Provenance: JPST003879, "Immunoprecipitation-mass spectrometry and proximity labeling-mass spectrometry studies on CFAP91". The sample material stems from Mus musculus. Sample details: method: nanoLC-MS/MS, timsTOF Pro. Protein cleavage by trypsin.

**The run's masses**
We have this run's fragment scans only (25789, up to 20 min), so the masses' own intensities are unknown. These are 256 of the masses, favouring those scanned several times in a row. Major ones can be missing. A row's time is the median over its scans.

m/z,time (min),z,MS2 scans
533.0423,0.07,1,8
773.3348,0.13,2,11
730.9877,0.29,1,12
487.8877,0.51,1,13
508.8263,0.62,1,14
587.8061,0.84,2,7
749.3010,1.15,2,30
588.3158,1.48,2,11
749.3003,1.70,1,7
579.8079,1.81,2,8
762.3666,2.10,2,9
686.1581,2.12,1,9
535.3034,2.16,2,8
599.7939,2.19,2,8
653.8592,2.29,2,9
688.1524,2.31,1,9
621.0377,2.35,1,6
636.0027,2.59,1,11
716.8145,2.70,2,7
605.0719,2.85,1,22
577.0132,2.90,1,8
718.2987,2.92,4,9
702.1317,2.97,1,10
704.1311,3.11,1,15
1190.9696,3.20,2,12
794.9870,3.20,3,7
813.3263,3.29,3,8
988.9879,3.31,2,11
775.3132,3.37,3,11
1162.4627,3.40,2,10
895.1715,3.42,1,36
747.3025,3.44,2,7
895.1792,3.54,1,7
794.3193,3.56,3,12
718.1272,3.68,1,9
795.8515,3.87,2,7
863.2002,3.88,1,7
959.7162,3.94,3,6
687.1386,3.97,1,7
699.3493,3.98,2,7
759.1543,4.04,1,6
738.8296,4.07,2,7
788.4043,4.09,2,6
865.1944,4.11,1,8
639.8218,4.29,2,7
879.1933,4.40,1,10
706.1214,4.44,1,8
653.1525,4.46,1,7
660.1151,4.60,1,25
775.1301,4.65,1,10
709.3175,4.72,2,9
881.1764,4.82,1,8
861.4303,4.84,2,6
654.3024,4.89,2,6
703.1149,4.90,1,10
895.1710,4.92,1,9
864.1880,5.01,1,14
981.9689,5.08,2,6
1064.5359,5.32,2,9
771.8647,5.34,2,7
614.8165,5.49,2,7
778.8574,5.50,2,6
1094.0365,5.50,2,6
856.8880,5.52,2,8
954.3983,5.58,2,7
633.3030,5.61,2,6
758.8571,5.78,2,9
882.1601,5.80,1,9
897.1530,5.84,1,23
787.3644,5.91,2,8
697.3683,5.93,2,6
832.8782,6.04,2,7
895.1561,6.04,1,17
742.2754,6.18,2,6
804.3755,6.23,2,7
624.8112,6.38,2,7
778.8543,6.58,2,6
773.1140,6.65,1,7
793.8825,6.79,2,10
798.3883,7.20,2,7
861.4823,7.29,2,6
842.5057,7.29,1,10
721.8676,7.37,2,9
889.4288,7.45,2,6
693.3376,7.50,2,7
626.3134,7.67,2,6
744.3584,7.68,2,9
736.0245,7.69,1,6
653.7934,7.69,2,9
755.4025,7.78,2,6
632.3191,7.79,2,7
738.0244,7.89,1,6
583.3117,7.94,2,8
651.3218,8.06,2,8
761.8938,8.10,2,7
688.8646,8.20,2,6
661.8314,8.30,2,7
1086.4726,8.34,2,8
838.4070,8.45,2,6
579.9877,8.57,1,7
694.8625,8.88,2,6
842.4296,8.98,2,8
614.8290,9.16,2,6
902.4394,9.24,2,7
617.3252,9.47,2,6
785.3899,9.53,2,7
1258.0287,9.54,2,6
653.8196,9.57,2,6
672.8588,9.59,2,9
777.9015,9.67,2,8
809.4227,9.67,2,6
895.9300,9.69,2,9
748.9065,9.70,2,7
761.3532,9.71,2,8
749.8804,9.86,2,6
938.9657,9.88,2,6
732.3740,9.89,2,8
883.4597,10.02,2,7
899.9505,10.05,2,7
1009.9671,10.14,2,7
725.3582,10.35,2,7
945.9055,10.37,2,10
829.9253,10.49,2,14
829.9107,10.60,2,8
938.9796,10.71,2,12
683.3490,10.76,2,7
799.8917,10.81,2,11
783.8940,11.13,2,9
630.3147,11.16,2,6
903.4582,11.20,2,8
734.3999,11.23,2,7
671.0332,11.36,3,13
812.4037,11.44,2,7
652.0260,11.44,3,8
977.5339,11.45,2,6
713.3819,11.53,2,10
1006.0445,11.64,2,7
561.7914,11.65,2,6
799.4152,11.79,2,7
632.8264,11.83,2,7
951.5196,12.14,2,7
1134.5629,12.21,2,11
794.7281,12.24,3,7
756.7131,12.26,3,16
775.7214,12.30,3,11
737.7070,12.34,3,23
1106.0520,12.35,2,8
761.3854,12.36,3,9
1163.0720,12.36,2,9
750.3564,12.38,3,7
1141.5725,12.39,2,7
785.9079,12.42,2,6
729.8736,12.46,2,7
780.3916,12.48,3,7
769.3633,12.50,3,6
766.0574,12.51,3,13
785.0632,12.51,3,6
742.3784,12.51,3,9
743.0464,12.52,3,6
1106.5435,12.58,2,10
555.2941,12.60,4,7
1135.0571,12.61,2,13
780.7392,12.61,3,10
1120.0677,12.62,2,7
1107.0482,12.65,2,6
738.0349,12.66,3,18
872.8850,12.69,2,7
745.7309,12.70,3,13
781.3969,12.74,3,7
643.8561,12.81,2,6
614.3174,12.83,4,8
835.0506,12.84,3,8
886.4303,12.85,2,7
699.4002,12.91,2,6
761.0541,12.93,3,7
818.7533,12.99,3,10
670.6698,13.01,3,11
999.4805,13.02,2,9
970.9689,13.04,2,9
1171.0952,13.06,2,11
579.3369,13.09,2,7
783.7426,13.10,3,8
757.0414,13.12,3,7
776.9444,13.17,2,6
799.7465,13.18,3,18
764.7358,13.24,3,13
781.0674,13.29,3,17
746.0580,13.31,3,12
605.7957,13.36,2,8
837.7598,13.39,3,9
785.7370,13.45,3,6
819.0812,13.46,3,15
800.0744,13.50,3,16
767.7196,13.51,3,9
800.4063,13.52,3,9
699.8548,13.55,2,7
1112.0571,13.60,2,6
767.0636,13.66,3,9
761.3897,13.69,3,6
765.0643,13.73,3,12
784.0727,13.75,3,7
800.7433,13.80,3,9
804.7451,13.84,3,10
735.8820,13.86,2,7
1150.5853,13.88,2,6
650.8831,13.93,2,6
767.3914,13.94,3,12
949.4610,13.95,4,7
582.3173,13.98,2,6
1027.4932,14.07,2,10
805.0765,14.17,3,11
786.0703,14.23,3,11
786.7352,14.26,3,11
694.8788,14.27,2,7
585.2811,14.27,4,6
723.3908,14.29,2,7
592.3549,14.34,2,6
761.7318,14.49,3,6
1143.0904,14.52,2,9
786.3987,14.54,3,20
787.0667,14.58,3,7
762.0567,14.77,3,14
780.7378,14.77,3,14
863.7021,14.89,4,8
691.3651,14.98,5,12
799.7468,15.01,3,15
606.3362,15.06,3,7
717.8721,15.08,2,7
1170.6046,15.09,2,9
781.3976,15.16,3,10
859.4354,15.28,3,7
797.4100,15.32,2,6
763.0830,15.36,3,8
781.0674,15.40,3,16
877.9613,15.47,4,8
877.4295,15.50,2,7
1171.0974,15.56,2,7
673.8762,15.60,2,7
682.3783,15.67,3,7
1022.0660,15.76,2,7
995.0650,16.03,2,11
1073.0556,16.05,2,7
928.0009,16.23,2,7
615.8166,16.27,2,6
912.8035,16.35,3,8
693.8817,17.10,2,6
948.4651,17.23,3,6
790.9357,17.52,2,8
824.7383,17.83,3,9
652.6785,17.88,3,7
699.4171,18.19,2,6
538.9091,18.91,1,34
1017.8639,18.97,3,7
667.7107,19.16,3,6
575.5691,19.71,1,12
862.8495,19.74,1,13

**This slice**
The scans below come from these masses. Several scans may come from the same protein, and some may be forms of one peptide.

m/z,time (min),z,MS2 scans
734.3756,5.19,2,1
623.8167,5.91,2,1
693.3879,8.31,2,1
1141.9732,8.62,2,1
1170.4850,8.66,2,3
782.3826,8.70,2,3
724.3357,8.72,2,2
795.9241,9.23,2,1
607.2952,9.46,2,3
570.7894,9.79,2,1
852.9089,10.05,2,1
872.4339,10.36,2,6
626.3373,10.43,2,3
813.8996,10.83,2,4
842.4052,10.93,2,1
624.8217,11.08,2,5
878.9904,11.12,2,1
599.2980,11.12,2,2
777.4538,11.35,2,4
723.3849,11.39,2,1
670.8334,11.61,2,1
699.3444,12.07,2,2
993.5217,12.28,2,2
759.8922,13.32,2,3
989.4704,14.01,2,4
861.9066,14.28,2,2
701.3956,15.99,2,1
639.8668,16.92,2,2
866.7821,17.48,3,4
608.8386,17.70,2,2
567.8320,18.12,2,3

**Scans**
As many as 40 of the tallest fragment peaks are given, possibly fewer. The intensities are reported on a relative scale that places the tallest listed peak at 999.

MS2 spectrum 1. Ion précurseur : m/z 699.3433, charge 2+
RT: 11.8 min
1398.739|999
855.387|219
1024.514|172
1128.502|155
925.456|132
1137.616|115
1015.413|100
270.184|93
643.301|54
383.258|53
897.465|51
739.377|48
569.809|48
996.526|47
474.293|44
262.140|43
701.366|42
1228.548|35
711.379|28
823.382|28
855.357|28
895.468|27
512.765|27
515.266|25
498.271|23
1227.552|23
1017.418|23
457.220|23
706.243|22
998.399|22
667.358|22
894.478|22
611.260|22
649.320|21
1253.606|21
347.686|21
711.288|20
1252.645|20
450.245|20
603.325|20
Marked peaks: y(5) at 643.301, y(7) +PD at 855.387, y(8) +C[Carbamidomethyl] at 1015.413, y(9) +I at 1128.502, y(10) +V at 1227.552, b(2) +[Carbamidomethyl]-LV at 270.184, b(3) +I at 383.258, y(8)-NH3 at 998.399
Assignment: [Carbamidomethyl]-LVIC[Carbamidomethyl]PDEGFYK
Match probability: 0.85
Also possible: none found

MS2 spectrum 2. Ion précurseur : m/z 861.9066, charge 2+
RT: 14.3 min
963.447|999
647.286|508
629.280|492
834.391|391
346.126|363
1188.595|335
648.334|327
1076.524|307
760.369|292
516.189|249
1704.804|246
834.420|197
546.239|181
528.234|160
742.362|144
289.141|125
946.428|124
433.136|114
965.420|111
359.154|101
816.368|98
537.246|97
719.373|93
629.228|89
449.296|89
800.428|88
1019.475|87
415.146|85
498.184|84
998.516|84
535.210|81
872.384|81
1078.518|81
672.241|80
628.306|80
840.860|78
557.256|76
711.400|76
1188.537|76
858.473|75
Marked peaks: y(5) at 648.334, y(6) +A at 719.373, y(7) +D at 834.391, y(8) +E at 963.447, y(9) +L at 1076.524, b(6) at 647.286, b(7) +L at 760.369, b(4)-H2O at 415.146, b(5)-H2O at 516.189, b(6)-H2O at 629.280, b(7)-H2O at 742.362
Assignment: TSDETLLEDAIEVC[Carbamidomethyl]K
Match probability: 0.90
Also possible: none found

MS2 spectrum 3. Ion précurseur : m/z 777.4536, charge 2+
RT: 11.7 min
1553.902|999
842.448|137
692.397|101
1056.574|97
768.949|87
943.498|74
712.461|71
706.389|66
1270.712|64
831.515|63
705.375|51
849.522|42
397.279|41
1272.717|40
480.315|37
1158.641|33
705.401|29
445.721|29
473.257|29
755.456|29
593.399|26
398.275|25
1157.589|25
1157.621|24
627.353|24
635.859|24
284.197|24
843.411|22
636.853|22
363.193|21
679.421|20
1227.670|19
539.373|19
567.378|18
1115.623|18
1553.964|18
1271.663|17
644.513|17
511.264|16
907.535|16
Marked peaks: y(3) +STR at 363.193, y(7) at 705.401, y(8) +H at 842.448, y(9) +T at 943.498, y(10) +L at 1056.574, y(11) +T at 1157.621, y(12) +L at 1270.712, y(12)²⁺ at 635.859, y(13)²⁺ +I at 692.397, b(2) +[Carbamidomethyl]-LI at 284.197, b(3) +L at 397.279, b(6) +TLT at 712.461, b(7) +H at 849.522, y(12)-NH3²⁺ at 627.353, b(4)-H2O at 480.315, b(5)-H2O at 593.399, b(7)-H2O at 831.515, precursor-NH3²⁺ at 768.949, precursor at 1553.902
Assignment: [Carbamidomethyl]-LILTLTHGSVVSTR
Match probability: 0.85
Also possible: none found

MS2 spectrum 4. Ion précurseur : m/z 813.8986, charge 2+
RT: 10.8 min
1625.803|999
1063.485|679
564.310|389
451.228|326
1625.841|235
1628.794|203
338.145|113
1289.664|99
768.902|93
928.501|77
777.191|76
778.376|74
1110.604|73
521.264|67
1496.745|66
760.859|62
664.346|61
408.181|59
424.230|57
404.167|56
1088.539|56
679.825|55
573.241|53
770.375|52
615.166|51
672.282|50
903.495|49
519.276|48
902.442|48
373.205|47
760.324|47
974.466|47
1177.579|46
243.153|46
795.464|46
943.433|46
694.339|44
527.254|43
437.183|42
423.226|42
Marked peaks: y(9) at 1063.485, y(11) +IL at 1289.664, y(13)²⁺ +HE at 778.376, b(3) +AHE at 338.145, b(4) +I at 451.228, b(5) +L at 564.310, b(8) +PEL at 903.495
Assignment: AHEILPELVC[Carbamidomethyl]C[Carbamidomethyl]SAK
Match probability: 0.90
Also possible: none found

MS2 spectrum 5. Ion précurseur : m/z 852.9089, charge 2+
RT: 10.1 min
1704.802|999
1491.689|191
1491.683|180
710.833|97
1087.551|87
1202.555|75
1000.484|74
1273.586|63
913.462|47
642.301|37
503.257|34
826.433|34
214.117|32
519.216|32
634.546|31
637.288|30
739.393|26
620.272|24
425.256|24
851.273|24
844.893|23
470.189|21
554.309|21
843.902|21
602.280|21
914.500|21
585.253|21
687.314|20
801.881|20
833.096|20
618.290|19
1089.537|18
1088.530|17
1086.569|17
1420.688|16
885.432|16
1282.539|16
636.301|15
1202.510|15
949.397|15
Marked peaks: y(3) +LHR at 425.256, y(5) +WQ at 739.393, y(6) +S at 826.433, y(7) +S at 913.462, y(8) +S at 1000.484, y(10) +DS at 1202.555, y(11) +A at 1273.586, y(11)²⁺ at 637.288, y(12) +F at 1420.688, y(12)²⁺ at 710.833, y(13) +A at 1491.689, b(2) +[Carbamidomethyl]-GV at 214.117, b(5) +AFA at 503.257, b(6) +D at 618.290, b(7)-H2O at 687.314, precursor-H2O²⁺ at 843.902, precursor at 1704.802
Assignment: [Carbamidomethyl]-GVAFADSSSSWQLHR
Match probability: 0.70
Also possible: none found

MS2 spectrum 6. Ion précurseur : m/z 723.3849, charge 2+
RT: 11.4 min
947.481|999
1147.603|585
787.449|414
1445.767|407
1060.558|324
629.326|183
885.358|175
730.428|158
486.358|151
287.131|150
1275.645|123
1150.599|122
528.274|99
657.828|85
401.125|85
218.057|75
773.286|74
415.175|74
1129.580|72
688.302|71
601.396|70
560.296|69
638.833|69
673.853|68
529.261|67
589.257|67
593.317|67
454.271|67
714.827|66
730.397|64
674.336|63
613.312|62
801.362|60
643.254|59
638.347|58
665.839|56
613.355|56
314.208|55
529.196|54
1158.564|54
Marked peaks: y(4) at 486.358, y(5) +D at 601.396, y(6) +E at 730.428, y(7) +G at 787.449, y(8) +C[Carbamidomethyl] at 947.481, y(9) +L at 1060.558, y(10) +S at 1147.603, y(11) +Q at 1275.645, y(11)²⁺ at 638.347, y(12)²⁺ +A at 673.853, y(10)-H2O at 1129.580, y(11)-H2O²⁺ at 629.326, int C[Carbamidomethyl]G at 218.057, int AQS at 287.131
Assignment: VAQSLC[Carbamidomethyl]GEDLIIK
Match probability: 0.99
Also possible: none found

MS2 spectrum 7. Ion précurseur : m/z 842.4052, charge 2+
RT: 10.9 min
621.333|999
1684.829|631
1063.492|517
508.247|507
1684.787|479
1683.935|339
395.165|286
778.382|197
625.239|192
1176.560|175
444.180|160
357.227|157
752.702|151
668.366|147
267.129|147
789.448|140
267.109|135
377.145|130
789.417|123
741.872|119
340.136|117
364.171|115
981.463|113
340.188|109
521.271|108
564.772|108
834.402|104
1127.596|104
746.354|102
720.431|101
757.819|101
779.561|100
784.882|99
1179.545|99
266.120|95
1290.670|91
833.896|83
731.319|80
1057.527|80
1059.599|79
Marked peaks: y(5) at 625.239, y(9) at 1063.492, y(10) +L at 1176.560, y(13)²⁺ +HEI at 778.382, b(2) +[Carbamidomethyl]-AH at 266.120, b(3) +E at 395.165, b(4) +I at 508.247, b(5) +L at 621.333, b(9) at 1059.599, precursor-NH3²⁺ at 833.896, int HE at 267.109, precursor-NH3²⁺ iso1 at 834.402
Assignment: [Carbamidomethyl]-AHEILPELVC[Carbamidomethyl]C[Carbamidomethyl]SAK
Match probability: 0.40
Also possible: none found

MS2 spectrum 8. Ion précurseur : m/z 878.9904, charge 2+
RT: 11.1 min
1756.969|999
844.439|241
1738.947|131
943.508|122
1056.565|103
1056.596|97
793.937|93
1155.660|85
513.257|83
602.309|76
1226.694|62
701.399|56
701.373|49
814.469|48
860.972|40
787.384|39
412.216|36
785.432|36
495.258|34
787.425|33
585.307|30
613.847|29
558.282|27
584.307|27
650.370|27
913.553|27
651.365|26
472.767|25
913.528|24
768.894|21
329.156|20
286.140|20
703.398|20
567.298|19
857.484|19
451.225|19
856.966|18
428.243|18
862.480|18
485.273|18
Marked peaks: y(5) at 650.370, y(6) +H at 787.425, y(7) +G at 844.439, y(8) +V at 943.508, y(9) +I at 1056.596, y(10) +V at 1155.660, y(11) +A at 1226.694, y(11)²⁺ at 613.847, y(15)²⁺ at 793.937, b(6) at 602.309, b(7) +V at 701.373, b(8) +I at 814.469, b(9) +V at 913.528, y(15)-NH3²⁺ at 785.432, b(4)-H2O at 412.216, b(5)-H2O at 513.257, b(6)-H2O at 584.307, precursor at 1756.969
Assignment: [Carbamidomethyl]-LGTTTAVIVGHYQLAR
Match probability: 0.70
Also possible: none found

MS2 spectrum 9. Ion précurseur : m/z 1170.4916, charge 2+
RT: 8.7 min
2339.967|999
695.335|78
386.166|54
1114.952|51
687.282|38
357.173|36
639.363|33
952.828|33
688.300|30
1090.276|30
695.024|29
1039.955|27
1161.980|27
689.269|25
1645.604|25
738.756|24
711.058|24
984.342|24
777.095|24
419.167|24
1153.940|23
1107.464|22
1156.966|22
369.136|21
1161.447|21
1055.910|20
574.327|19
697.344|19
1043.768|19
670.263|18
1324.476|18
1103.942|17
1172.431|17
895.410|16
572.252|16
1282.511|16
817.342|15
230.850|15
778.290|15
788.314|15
Marked peaks: y(5) at 695.335, y(7) +EA at 895.410, b(3) +[Carbamidomethyl]-AQE at 386.166, b(6) +VSD at 687.282, b(3)-NH3 at 369.136, b(6)-NH3 at 670.263, precursor-NH3²⁺ at 1161.980, precursor at 2339.967
Assignment: [Carbamidomethyl]-AQEVSDEGADQEEEAYLRED
Match probability: 0.35
Also possible: none found

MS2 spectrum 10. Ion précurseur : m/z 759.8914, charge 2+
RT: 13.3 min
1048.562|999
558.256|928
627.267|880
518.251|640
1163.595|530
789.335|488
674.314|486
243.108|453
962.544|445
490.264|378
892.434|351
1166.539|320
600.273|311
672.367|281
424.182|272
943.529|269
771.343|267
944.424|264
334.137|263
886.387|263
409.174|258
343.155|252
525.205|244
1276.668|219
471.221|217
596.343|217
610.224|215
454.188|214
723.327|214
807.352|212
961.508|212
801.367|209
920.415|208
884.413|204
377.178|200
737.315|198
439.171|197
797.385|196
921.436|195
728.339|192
Marked peaks: y(10) at 1048.562, y(11) +D at 1163.595, y(12) +I at 1276.668, b(2) +[Carbamidomethyl]-AN at 243.108, b(4) +ID at 471.221, b(5) +S at 558.256, b(9) at 944.424, y(9)-H2O at 943.529, b(4)-NH3 at 454.188, b(6)-H2O at 627.267, b(8)-H2O at 797.385, int GEF at 334.137
Assignment: [Carbamidomethyl]-ANIDSSIGEFAIPK
Match probability: 0.40
Also possible: none found

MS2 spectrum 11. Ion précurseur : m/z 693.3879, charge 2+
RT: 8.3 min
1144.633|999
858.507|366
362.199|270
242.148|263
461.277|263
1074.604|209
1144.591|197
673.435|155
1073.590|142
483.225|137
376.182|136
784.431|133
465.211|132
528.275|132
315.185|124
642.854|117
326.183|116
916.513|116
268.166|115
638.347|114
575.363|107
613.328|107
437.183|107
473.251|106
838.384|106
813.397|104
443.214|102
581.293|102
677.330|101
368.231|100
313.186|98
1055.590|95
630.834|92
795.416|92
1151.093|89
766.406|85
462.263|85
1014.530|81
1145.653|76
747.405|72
Marked peaks: y(4) at 362.199, y(5) +V at 461.277, y(7) +VI at 673.435, y(9) +AN at 858.507, y(12) +GTG at 1073.590, y(13) +A at 1144.633, b(2) +[Carbamidomethyl]-AI at 242.148, b(3) +A at 313.186, b(6) +GTG at 528.275, y(12)-H2O at 1055.590, b(7)-H2O at 581.293
Assignment: [Carbamidomethyl]-AIAGTGANVIVTGGK
Match probability: 0.40
Also possible: none found

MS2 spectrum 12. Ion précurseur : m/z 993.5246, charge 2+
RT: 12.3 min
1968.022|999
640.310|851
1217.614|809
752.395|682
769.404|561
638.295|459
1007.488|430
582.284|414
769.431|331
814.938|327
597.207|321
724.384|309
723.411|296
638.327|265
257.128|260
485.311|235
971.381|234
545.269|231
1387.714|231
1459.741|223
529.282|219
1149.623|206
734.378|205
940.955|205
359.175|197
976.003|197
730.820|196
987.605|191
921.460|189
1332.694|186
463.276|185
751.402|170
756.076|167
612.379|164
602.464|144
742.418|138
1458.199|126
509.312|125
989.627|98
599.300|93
Marked peaks: y(9) at 1007.488, y(11) +PI at 1217.614, y(13) +GL at 1387.714, y(16)²⁺ +LGA at 814.938, b(2) +[Carbamidomethyl]-QA at 257.128, b(8) at 769.431, b(6)-NH3 at 582.284, b(7)-H2O at 638.327, b(8)-H2O at 751.402, b(8)-NH3 at 752.395, b(12)-H2O at 1149.623
Assignment: [Carbamidomethyl]-QATLGAGLPISTPC[Carbamidomethyl]TTVNK
Match probability: 0.30
Also possible: none found

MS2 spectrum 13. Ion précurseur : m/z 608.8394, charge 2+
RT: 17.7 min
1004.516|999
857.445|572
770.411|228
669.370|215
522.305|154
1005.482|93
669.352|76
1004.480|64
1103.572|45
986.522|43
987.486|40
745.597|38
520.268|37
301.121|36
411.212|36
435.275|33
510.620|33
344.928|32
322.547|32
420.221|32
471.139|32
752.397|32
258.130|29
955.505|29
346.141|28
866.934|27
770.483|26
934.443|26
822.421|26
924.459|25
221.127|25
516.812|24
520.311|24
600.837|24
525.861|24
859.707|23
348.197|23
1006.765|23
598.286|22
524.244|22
Marked peaks: y(3) +LFR at 435.275, y(4) +S at 522.305, y(5) +F at 669.370, y(6) +T at 770.411, y(7) +S at 857.445, y(8) +F at 1004.516, y(9) +V at 1103.572, y(6)-H2O at 752.397, y(7)-H2O²⁺ at 420.221, y(8)-H2O at 986.522, y(8)-NH3 at 987.486
Assignment: LVFSTFSLFR
Match probability: 0.99
Also possible: none found

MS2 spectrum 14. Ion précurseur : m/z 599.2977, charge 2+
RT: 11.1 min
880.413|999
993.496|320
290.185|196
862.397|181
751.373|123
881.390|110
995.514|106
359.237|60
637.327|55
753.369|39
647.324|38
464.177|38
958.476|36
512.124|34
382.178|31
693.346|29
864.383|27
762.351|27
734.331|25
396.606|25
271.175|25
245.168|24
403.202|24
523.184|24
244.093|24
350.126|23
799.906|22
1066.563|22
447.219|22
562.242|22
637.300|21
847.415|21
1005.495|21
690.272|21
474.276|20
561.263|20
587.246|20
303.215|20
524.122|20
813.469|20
Marked peaks: y(3) +AIR at 359.237, y(5) +YD at 637.327, y(6) +N at 751.373, y(7) +E at 880.413, y(8) +L at 993.496, b(3) +[Carbamidomethyl]-FLE at 447.219, b(4) +N at 561.263, y(2)-NH3 at 271.175, y(7)-H2O at 862.397, a(2) at 290.185, int EN at 244.093, int NYDA at 464.177
Assignment: [Carbamidomethyl]-FLENYDAIR
Match probability: 0.85
Also possible: none found

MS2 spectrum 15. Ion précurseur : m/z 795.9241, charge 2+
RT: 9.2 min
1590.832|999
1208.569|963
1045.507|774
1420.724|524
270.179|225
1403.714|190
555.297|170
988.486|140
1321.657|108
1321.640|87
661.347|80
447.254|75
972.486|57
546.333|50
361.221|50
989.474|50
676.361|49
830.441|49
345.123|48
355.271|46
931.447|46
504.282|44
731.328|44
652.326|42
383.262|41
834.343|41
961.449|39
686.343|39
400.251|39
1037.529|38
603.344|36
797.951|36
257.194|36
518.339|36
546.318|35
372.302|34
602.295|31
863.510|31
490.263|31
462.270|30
Marked peaks: y(3) +SVR at 361.221, y(5) +GH at 555.297, y(9) at 988.486, y(10) +G at 1045.507, y(11) +Y at 1208.569, y(12) +I at 1321.657, y(13) +V at 1420.724, b(3) +AVV at 270.179, b(4) +I at 383.262, b(5) +Y at 546.333, b(6) +G at 603.344, y(12)-H2O²⁺ at 652.326, y(13)-NH3 at 1403.714, precursor at 1590.832
Assignment: AVVIYGGTQFGHSVR
Match probability: 0.99
Also possible: none found

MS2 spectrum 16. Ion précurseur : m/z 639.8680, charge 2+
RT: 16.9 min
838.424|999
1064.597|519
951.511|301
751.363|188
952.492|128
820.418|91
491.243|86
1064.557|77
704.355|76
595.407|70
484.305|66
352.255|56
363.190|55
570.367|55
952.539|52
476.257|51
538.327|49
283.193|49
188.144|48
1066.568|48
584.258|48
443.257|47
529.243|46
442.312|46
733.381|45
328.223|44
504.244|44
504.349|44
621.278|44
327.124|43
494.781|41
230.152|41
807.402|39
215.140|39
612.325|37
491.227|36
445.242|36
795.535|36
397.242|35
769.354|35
Marked peaks: y(3) +DTK at 363.190, y(4) +Q at 491.243, y(7) +SIF at 838.424, y(8) +L at 951.511, y(8)²⁺ at 476.257, y(9) +L at 1064.597, b(2) +TL at 215.140, b(3) +L at 328.223, y(2)-H2O at 230.152, y(5)-NH3 at 621.278, y(6)-H2O at 733.381, y(7)-H2O at 820.418, int IFQD at 504.244
Assignment: TLLLSIFQDTK
Match probability: 0.99
Also possible: none found

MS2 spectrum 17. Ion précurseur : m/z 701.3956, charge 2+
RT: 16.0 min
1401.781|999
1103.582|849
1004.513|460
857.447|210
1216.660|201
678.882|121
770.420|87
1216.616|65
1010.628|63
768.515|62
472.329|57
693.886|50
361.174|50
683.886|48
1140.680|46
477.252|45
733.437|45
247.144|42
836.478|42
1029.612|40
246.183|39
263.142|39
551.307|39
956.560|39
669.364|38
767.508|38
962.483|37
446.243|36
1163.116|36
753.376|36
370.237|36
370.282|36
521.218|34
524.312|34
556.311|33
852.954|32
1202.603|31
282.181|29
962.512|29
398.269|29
Against scan 13, the neutral mass is about 185.11 Da heavier. Shared peaks include scan 13's y(5), y(6), y(7), y(8) and y(9).
Marked peaks: y(5) at 669.364, y(6) +T at 770.420, y(7) +S at 857.447, y(8) +F at 1004.513, y(9) +V at 1103.582, y(10) +L at 1216.660, b(3) +[Carbamidomethyl]-KLV at 398.269, b(6) +FST at 733.437, y(6)-NH3 at 753.376, b(2)-NH3 at 282.181, a(3) at 370.282, precursor at 1401.781, int VF at 247.144
Assignment: [Carbamidomethyl]-KLVFSTFSLFR
Match probability: 0.80
Also possible: K[Carbamidomethyl]LVFSTFSLFR (0.10)

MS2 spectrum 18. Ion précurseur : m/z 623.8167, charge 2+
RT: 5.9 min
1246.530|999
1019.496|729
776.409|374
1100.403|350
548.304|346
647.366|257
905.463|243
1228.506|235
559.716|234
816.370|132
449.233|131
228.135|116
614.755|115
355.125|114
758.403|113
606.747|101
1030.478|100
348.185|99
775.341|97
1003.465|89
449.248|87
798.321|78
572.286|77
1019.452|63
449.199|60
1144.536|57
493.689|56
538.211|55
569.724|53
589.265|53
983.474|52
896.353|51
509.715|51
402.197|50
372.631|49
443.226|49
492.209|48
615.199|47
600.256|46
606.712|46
Marked peaks: y(4) at 348.185, y(5) +T at 449.233, y(6) +V at 548.304, y(7) +V at 647.366, y(8) +E at 776.409, y(9) +E at 905.463, y(10) +N at 1019.496, b(2) +[Carbamidomethyl]-GL at 228.135, b(5) +NEE at 600.256, y(8)-H2O at 758.403
Assignment: [Carbamidomethyl]-GLNEEVVTGSGK
Match probability: 0.65
Also possible: none found

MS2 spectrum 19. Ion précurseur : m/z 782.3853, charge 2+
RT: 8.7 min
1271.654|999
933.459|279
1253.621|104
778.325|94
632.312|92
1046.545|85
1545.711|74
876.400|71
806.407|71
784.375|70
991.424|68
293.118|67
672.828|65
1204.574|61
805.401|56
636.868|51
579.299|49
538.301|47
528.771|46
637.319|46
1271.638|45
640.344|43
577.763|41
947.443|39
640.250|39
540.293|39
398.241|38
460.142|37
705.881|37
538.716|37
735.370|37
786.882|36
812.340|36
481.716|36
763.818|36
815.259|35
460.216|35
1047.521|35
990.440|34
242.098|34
Marked peaks: y(7) at 805.401, y(8) +Q at 933.459, y(9) +I at 1046.545, y(11) +PQ at 1271.654
Assignment: YEPQIQATESEIR
Match probability: 0.90
Also possible: none found

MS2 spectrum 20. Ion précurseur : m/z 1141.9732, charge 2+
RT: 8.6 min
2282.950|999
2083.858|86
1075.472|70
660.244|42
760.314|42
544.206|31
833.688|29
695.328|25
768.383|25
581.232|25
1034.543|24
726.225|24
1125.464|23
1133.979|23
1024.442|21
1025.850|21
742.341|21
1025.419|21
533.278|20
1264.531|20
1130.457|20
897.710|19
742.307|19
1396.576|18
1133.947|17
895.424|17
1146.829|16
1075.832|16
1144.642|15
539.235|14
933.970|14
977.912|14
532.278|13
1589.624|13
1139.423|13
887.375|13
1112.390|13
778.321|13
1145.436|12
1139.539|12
Marked peaks: y(4) at 532.278, y(5) +Y at 695.328, y(7) +EA at 895.424, y(8) +E at 1024.442, y(11) +DQE at 1396.576, y(17)²⁺ at 977.912, y(18) +E at 2083.858, b(9) at 887.375, b(11) +DQ at 1130.457, b(19)²⁺ at 1075.472, y(10)-NH3 at 1264.531, precursor at 2282.950
Assignment: AQEVSDEGADQEEEAYLRED
Match probability: 0.90
Also possible: none found

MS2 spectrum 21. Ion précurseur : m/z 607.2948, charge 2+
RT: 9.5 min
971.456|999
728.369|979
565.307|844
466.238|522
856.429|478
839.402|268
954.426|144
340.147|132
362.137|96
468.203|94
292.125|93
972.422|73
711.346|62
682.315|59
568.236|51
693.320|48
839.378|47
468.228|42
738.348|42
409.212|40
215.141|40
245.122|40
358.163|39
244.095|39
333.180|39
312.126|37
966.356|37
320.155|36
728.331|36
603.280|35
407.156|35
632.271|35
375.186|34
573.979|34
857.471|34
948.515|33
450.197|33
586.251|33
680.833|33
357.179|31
Marked peaks: y(3) +FSR at 409.212, y(4) +G at 466.238, y(5) +V at 565.307, y(6) +Y at 728.369, y(7) +Q at 856.429, y(8) +D at 971.456, b(3) +EID at 358.163, y(2)-NH3 at 245.122, y(6)-NH3 at 711.346, y(7)-NH3 at 839.402, y(8)-NH3 at 954.426, b(3)-H2O at 340.147, b(4)-H2O at 468.203, a(2) at 215.141, int DQY at 407.156
Assignment: EIDQYVGFSR
Match probability: 0.99
Also possible: none found

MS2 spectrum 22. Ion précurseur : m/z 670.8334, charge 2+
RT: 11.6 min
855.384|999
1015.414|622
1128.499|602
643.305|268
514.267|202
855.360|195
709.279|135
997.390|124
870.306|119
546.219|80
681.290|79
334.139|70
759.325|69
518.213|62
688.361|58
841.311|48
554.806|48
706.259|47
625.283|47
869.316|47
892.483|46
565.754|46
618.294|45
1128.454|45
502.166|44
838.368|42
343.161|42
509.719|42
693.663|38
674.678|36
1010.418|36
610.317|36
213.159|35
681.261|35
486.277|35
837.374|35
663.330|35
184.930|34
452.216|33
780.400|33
Against scan 1, the neutral mass is about 57.02 Da lighter. The peaks in common include that scan's y(5), y(7), y(8) and y(9). Shifted by that mass: scan 1's b(2) to 213.159.
Marked peaks: y(4) at 514.267, y(5) +E at 643.305, y(7) +PD at 855.384, y(8) +C[Carbamidomethyl] at 1015.414, y(9) +I at 1128.499, b(2) +LV at 213.159, b(4) +IC[Carbamidomethyl] at 486.277, y(7)-H2O at 837.374, int EGF at 334.139, int PDEGF at 546.219, int PDEGFY at 709.279
Assignment: LVIC[Carbamidomethyl]PDEGFYK
Match probability: 0.99
Also possible: none found

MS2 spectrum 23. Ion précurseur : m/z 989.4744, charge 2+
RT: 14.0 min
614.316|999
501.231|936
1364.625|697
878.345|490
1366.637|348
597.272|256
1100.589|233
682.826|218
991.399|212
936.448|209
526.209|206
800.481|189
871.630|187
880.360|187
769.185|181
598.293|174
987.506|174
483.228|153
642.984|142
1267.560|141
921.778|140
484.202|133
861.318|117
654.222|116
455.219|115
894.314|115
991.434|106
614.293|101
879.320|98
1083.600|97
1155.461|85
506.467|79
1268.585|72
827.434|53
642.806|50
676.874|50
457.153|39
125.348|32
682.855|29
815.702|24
Marked peaks: y(7) at 878.345, y(8) +I at 991.434, y(10) +LY at 1267.560, y(11) +P at 1364.625, y(11)²⁺ at 682.826, b(5) at 501.231, b(6) +I at 614.316, b(9) +PLY at 987.506, b(10) +I at 1100.589, y(7)-NH3 at 861.318, b(5)-H2O at 483.228
Assignment: [Carbamidomethyl]-AGDTVIPLYIPQC[Carbamidomethyl]GEC[Carbamidomethyl]K
Match probability: 0.25
Also possible: AGD[Carbamidomethyl]TVIPLYIPQC[Carbamidomethyl]GEC[Carbamidomethyl]K (0.05)

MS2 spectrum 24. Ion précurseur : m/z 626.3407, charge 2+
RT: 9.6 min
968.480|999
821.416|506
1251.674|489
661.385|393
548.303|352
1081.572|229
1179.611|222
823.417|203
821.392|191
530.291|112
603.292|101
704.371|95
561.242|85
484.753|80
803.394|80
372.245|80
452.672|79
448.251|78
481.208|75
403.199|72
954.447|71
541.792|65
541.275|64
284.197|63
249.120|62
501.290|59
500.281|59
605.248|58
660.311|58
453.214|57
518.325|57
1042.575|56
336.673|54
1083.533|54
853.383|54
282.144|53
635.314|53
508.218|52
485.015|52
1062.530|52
Marked peaks: y(5) at 548.303, y(6) +L at 661.385, y(7) +C[Carbamidomethyl] at 821.416, y(8) +F at 968.480, y(8)²⁺ at 484.753, y(9) +I at 1081.572, b(3) +AVI at 284.197, b(6) +FC[Carbamidomethyl]L at 704.371, y(5)-H2O at 530.291, y(7)-H2O at 803.394, precursor at 1251.674, int FC[Carbamidomethyl]LS at 508.218
Assignment: AVIFC[Carbamidomethyl]LSADKK
Match probability: 0.99
Also possible: none found

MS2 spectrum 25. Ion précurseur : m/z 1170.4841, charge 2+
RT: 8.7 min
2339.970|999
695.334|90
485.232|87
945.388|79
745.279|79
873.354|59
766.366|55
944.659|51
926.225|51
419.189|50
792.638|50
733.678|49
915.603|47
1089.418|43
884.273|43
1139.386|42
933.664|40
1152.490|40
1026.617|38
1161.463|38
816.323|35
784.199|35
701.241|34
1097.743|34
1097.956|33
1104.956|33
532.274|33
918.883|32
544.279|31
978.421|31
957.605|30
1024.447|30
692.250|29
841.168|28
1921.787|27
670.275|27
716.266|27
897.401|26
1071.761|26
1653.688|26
Marked peaks: y(3) +RED at 419.189, y(4) +L at 532.274, y(5) +Y at 695.334, y(6) +A at 766.366, y(8) +EE at 1024.447, y(14) at 1653.688, b(4) at 485.232, b(7) +SDE at 816.323, b(8) +G at 873.354, b(17) at 1921.787, y(19)-NH3²⁺ at 1097.956, b(6)-NH3 at 670.275, precursor-H2O²⁺ at 1161.463, precursor at 2339.970
Assignment: [Carbamidomethyl]-AQEVSDEGADQEEEAYLRED
Match probability: 0.40
Also possible: none found

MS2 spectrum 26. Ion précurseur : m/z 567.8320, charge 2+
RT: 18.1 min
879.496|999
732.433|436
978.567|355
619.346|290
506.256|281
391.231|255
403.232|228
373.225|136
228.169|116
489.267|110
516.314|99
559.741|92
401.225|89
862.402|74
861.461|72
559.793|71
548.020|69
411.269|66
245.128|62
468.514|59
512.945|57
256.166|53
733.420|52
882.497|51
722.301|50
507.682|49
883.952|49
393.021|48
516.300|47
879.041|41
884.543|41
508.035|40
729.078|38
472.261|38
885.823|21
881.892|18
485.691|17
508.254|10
Marked peaks: y(3) +PFK at 391.231, y(4) +D at 506.256, y(5) +I at 619.346, y(6) +L at 732.433, y(7) +F at 879.496, y(8) +V at 978.567, b(2) +[Carbamidomethyl]-VV at 256.166, b(3) +F at 403.232, b(4) +L at 516.314, y(3)-H2O at 373.225, a(2) at 228.169, int PF at 245.128, int FLID at 489.267
Assignment: [Carbamidomethyl]-VVFLIDPFK
Match probability: 0.90
Also possible: none found

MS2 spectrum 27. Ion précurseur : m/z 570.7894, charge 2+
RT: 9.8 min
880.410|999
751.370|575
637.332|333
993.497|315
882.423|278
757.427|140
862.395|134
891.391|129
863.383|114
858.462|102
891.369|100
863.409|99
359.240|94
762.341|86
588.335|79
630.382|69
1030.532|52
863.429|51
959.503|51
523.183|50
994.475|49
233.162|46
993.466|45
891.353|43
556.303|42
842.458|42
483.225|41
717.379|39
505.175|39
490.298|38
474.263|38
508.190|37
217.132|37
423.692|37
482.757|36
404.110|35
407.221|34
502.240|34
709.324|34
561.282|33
Relative to scan 14, this peptide measures about 57.02 Da lighter. Recurring here: that scan's y(3), y(5), y(6), y(7) and y(8).
Marked peaks: y(3) +AIR at 359.240, y(4) +D at 474.263, y(5) +Y at 637.332, y(6) +N at 751.370, y(7) +E at 880.410, y(8) +L at 993.497, y(7)-H2O at 862.395, y(7)-NH3 at 863.383, a(2) at 233.162
Assignment: FLENYDAIR
Match probability: 0.99
Also possible: none found

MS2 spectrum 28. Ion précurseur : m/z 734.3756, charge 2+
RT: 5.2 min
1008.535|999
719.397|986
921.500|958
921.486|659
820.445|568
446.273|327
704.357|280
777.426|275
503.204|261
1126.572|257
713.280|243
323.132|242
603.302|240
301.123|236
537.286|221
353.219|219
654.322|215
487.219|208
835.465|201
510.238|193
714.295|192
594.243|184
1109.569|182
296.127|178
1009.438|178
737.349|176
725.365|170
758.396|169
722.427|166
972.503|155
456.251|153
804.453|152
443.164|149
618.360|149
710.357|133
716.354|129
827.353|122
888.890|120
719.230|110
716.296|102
Marked peaks: y(4) at 446.273, y(6) +TA at 618.360, y(7) +T at 719.397, y(8) +T at 820.445, y(9) +T at 921.500, y(10) +S at 1008.535, y(11) +T at 1109.569, y(12)-H2O²⁺ at 603.302, y(13)-NH3²⁺ at 654.322, precursor-H2O²⁺ at 725.365
Assignment: [Acetyl]-TTNTSTTTTATVAR
Match probability: 0.90
Also possible: none found

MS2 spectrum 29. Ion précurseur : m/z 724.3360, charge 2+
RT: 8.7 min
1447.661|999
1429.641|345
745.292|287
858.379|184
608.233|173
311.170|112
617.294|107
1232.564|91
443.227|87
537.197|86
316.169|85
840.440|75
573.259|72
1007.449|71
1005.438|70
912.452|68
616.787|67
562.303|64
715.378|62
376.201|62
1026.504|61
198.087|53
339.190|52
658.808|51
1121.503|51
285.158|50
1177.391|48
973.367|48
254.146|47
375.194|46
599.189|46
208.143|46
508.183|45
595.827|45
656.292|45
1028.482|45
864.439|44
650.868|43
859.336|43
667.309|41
Marked peaks: y(4) at 537.197, y(5) +A at 608.233, y(6) +H at 745.292, y(7) +L at 858.379, y(8) +F at 1005.438, y(10) +IN at 1232.564, y(10)²⁺ at 616.787, y(11)²⁺ +T at 667.309, b(4) at 443.227, b(7) +FLH at 840.440, b(9) +AD at 1026.504, y(11)-NH3²⁺ at 658.808, b(2)-H2O at 198.087, b(3)-H2O at 311.170, b(5)-NH3 at 573.259, precursor at 1447.661
Assignment: [Carbamidomethyl]-GTINFLHADC[Carbamidomethyl]DK
Match probability: 0.80
Also possible: none found

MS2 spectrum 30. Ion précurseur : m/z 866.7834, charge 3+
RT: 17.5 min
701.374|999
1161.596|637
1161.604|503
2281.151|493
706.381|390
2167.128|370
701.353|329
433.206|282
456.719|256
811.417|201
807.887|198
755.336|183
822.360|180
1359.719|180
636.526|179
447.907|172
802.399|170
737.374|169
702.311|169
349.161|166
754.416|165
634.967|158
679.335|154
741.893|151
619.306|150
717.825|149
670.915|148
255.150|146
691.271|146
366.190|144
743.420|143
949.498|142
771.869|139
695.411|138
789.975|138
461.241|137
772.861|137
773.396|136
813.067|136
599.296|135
Marked peaks: y(7) at 701.374, y(11) at 1161.604, y(13) +PT at 1359.719, y(22) at 2281.151, b(3) +[Carbamidomethyl]-FLD at 433.206, b(8)²⁺ at 456.719, b(15)²⁺ at 811.417, b(17)²⁺ +YL at 949.498, y(2)-NH3 at 255.150, b(15)-H2O²⁺ at 802.399, int PSYL at 461.241
Assignment: [Carbamidomethyl]-FLDPTGSHLITPTPSYLPFGAGPR
Match probability: 0.35
Also possible: none found

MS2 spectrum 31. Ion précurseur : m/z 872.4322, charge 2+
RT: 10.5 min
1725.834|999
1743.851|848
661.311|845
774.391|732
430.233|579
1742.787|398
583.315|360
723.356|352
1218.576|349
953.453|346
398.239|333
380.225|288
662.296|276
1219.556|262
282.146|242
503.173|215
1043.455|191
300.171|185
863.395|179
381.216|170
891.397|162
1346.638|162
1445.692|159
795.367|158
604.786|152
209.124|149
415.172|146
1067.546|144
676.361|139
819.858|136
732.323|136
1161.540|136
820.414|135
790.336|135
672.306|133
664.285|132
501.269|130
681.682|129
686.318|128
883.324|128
Marked peaks: none
Assignment: no confident match

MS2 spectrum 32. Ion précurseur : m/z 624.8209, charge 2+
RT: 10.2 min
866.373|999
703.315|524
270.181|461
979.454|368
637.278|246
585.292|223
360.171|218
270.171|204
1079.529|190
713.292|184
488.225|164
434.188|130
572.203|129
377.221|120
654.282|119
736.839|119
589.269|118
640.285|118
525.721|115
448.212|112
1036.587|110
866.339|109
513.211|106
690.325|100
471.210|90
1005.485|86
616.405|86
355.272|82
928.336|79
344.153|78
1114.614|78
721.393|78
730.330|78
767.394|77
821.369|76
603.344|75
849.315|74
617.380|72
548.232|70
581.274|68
Relative to scan 15, this peptide measures about 342.21 Da lighter. The peaks in common include scan 15's b(3) and b(6). Shifted by that mass: that scan's y(10) to 703.315 (y(7) here), y(11) to 866.373 (y(8) here), y(12) to 979.454 (y(9) here).
Marked peaks: y(3) +FGH at 360.171, y(4) +Q at 488.225, y(5) +T at 589.269, y(7) +GG at 703.315, y(8) +Y at 866.373, y(9) +I at 979.454, b(3) +AVV at 270.181, b(6) +IYG at 603.344, int GGTQ at 344.153
Assignment: AVVIYGGTQFGH
Match probability: 0.99
Also possible: none found

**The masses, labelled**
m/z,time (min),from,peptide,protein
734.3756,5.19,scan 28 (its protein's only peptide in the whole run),[Acetyl]-TTNTSTTTTATVAR,Fundc2b (rests on one peptide)
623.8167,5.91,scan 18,[Carbamidomethyl]-GLNEEVVTGSGK (uncertain),"Ddx4, if the peptide is right"
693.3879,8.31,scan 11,[Carbamidomethyl]-AIAGTGANVIVTGGK (only a guess),"Cct8, if the peptide is right"
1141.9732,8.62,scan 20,AQEVSDEGADQEEEAYLRED,Diablo
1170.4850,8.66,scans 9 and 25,[Carbamidomethyl]-AQEVSDEGADQEEEAYLRED (only a guess),"Diablo, if the peptide is right"
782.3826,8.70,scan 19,YEPQIQATESEIR,Gk2
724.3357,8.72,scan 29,[Carbamidomethyl]-GTINFLHADC[Carbamidomethyl]DK (uncertain),"Erp44, if the peptide is right"
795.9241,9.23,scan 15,AVVIYGGTQFGHSVR,Ddx4
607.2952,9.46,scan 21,EIDQYVGFSR,Cyp17a1
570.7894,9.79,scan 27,FLENYDAIR,Uchl3
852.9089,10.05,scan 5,[Carbamidomethyl]-GVAFADSSSSWQLHR (uncertain),"Cyp17a1, if the peptide is right"
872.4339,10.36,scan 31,unknown,-
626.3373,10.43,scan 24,AVIFC[Carbamidomethyl]LSADKK,Dstn
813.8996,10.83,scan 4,AHEILPELVC[Carbamidomethyl]C[Carbamidomethyl]SAK,Cct8
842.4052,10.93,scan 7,[Carbamidomethyl]-AHEILPELVC[Carbamidomethyl]C[Carbamidomethyl]SAK (only a guess),"Cct8, if the peptide is right"
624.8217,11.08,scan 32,AVVIYGGTQFGH,Ddx4
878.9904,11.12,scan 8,[Carbamidomethyl]-LGTTTAVIVGHYQLAR (uncertain),"Cyp17a1, if the peptide is right"
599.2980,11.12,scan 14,[Carbamidomethyl]-FLENYDAIR,Uchl3
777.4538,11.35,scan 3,[Carbamidomethyl]-LILTLTHGSVVSTR,Fabp3
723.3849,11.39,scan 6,VAQSLC[Carbamidomethyl]GEDLIIK,Tardbp
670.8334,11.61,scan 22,LVIC[Carbamidomethyl]PDEGFYK,Ube2m
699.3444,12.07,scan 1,[Carbamidomethyl]-LVIC[Carbamidomethyl]PDEGFYK,Ube2m
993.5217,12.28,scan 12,[Carbamidomethyl]-QATLGAGLPISTPC[Carbamidomethyl]TTVNK (only a guess),"Acat1, if the peptide is right"
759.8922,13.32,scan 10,[Carbamidomethyl]-ANIDSSIGEFAIPK (only a guess),"Cyp17a1, if the peptide is right"
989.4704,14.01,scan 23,[Carbamidomethyl]-AGDTVIPLYIPQC[Carbamidomethyl]GEC[Carbamidomethyl]K (only a guess),"Adh5, if the peptide is right"
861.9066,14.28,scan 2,TSDETLLEDAIEVC[Carbamidomethyl]K,Uchl3
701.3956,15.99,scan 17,[Carbamidomethyl]-KLVFSTFSLFR (site uncertain),Cyp17a1
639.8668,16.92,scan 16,TLLLSIFQDTK,Ero1b
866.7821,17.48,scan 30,[Carbamidomethyl]-FLDPTGSHLITPTPSYLPFGAGPR (only a guess),"Cyp17a1, if the peptide is right"
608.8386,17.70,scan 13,LVFSTFSLFR,Cyp17a1
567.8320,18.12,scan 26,[Carbamidomethyl]-VVFLIDPFK,Cyp17a1

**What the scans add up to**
- Scans 2, 14 and 27: 2 peptides of Ubiquitin carboxyl-terminal hydrolase isozyme L3 (Uchl3, Q9JKB1). These scans cover residues 137-145 and 196-210 of its 230 residues.
- Scans 13, 17, 21 and 26: 4 peptides of Steroid 17-alpha-hydroxylase/17,20 lyase (Cyp17a1, P27786). These scans cover residues 126-136, 330-339 and 481-489 of its 507 residues. Scans 5, 8, 10 and 30 may belong here too.
- Scans 15 and 32: 2 peptides of ATP-dependent RNA helicase DDX4 (Ddx4, Q61496). These scans cover residues 369-383 of its 702 residues. Scan 18 may belong here too.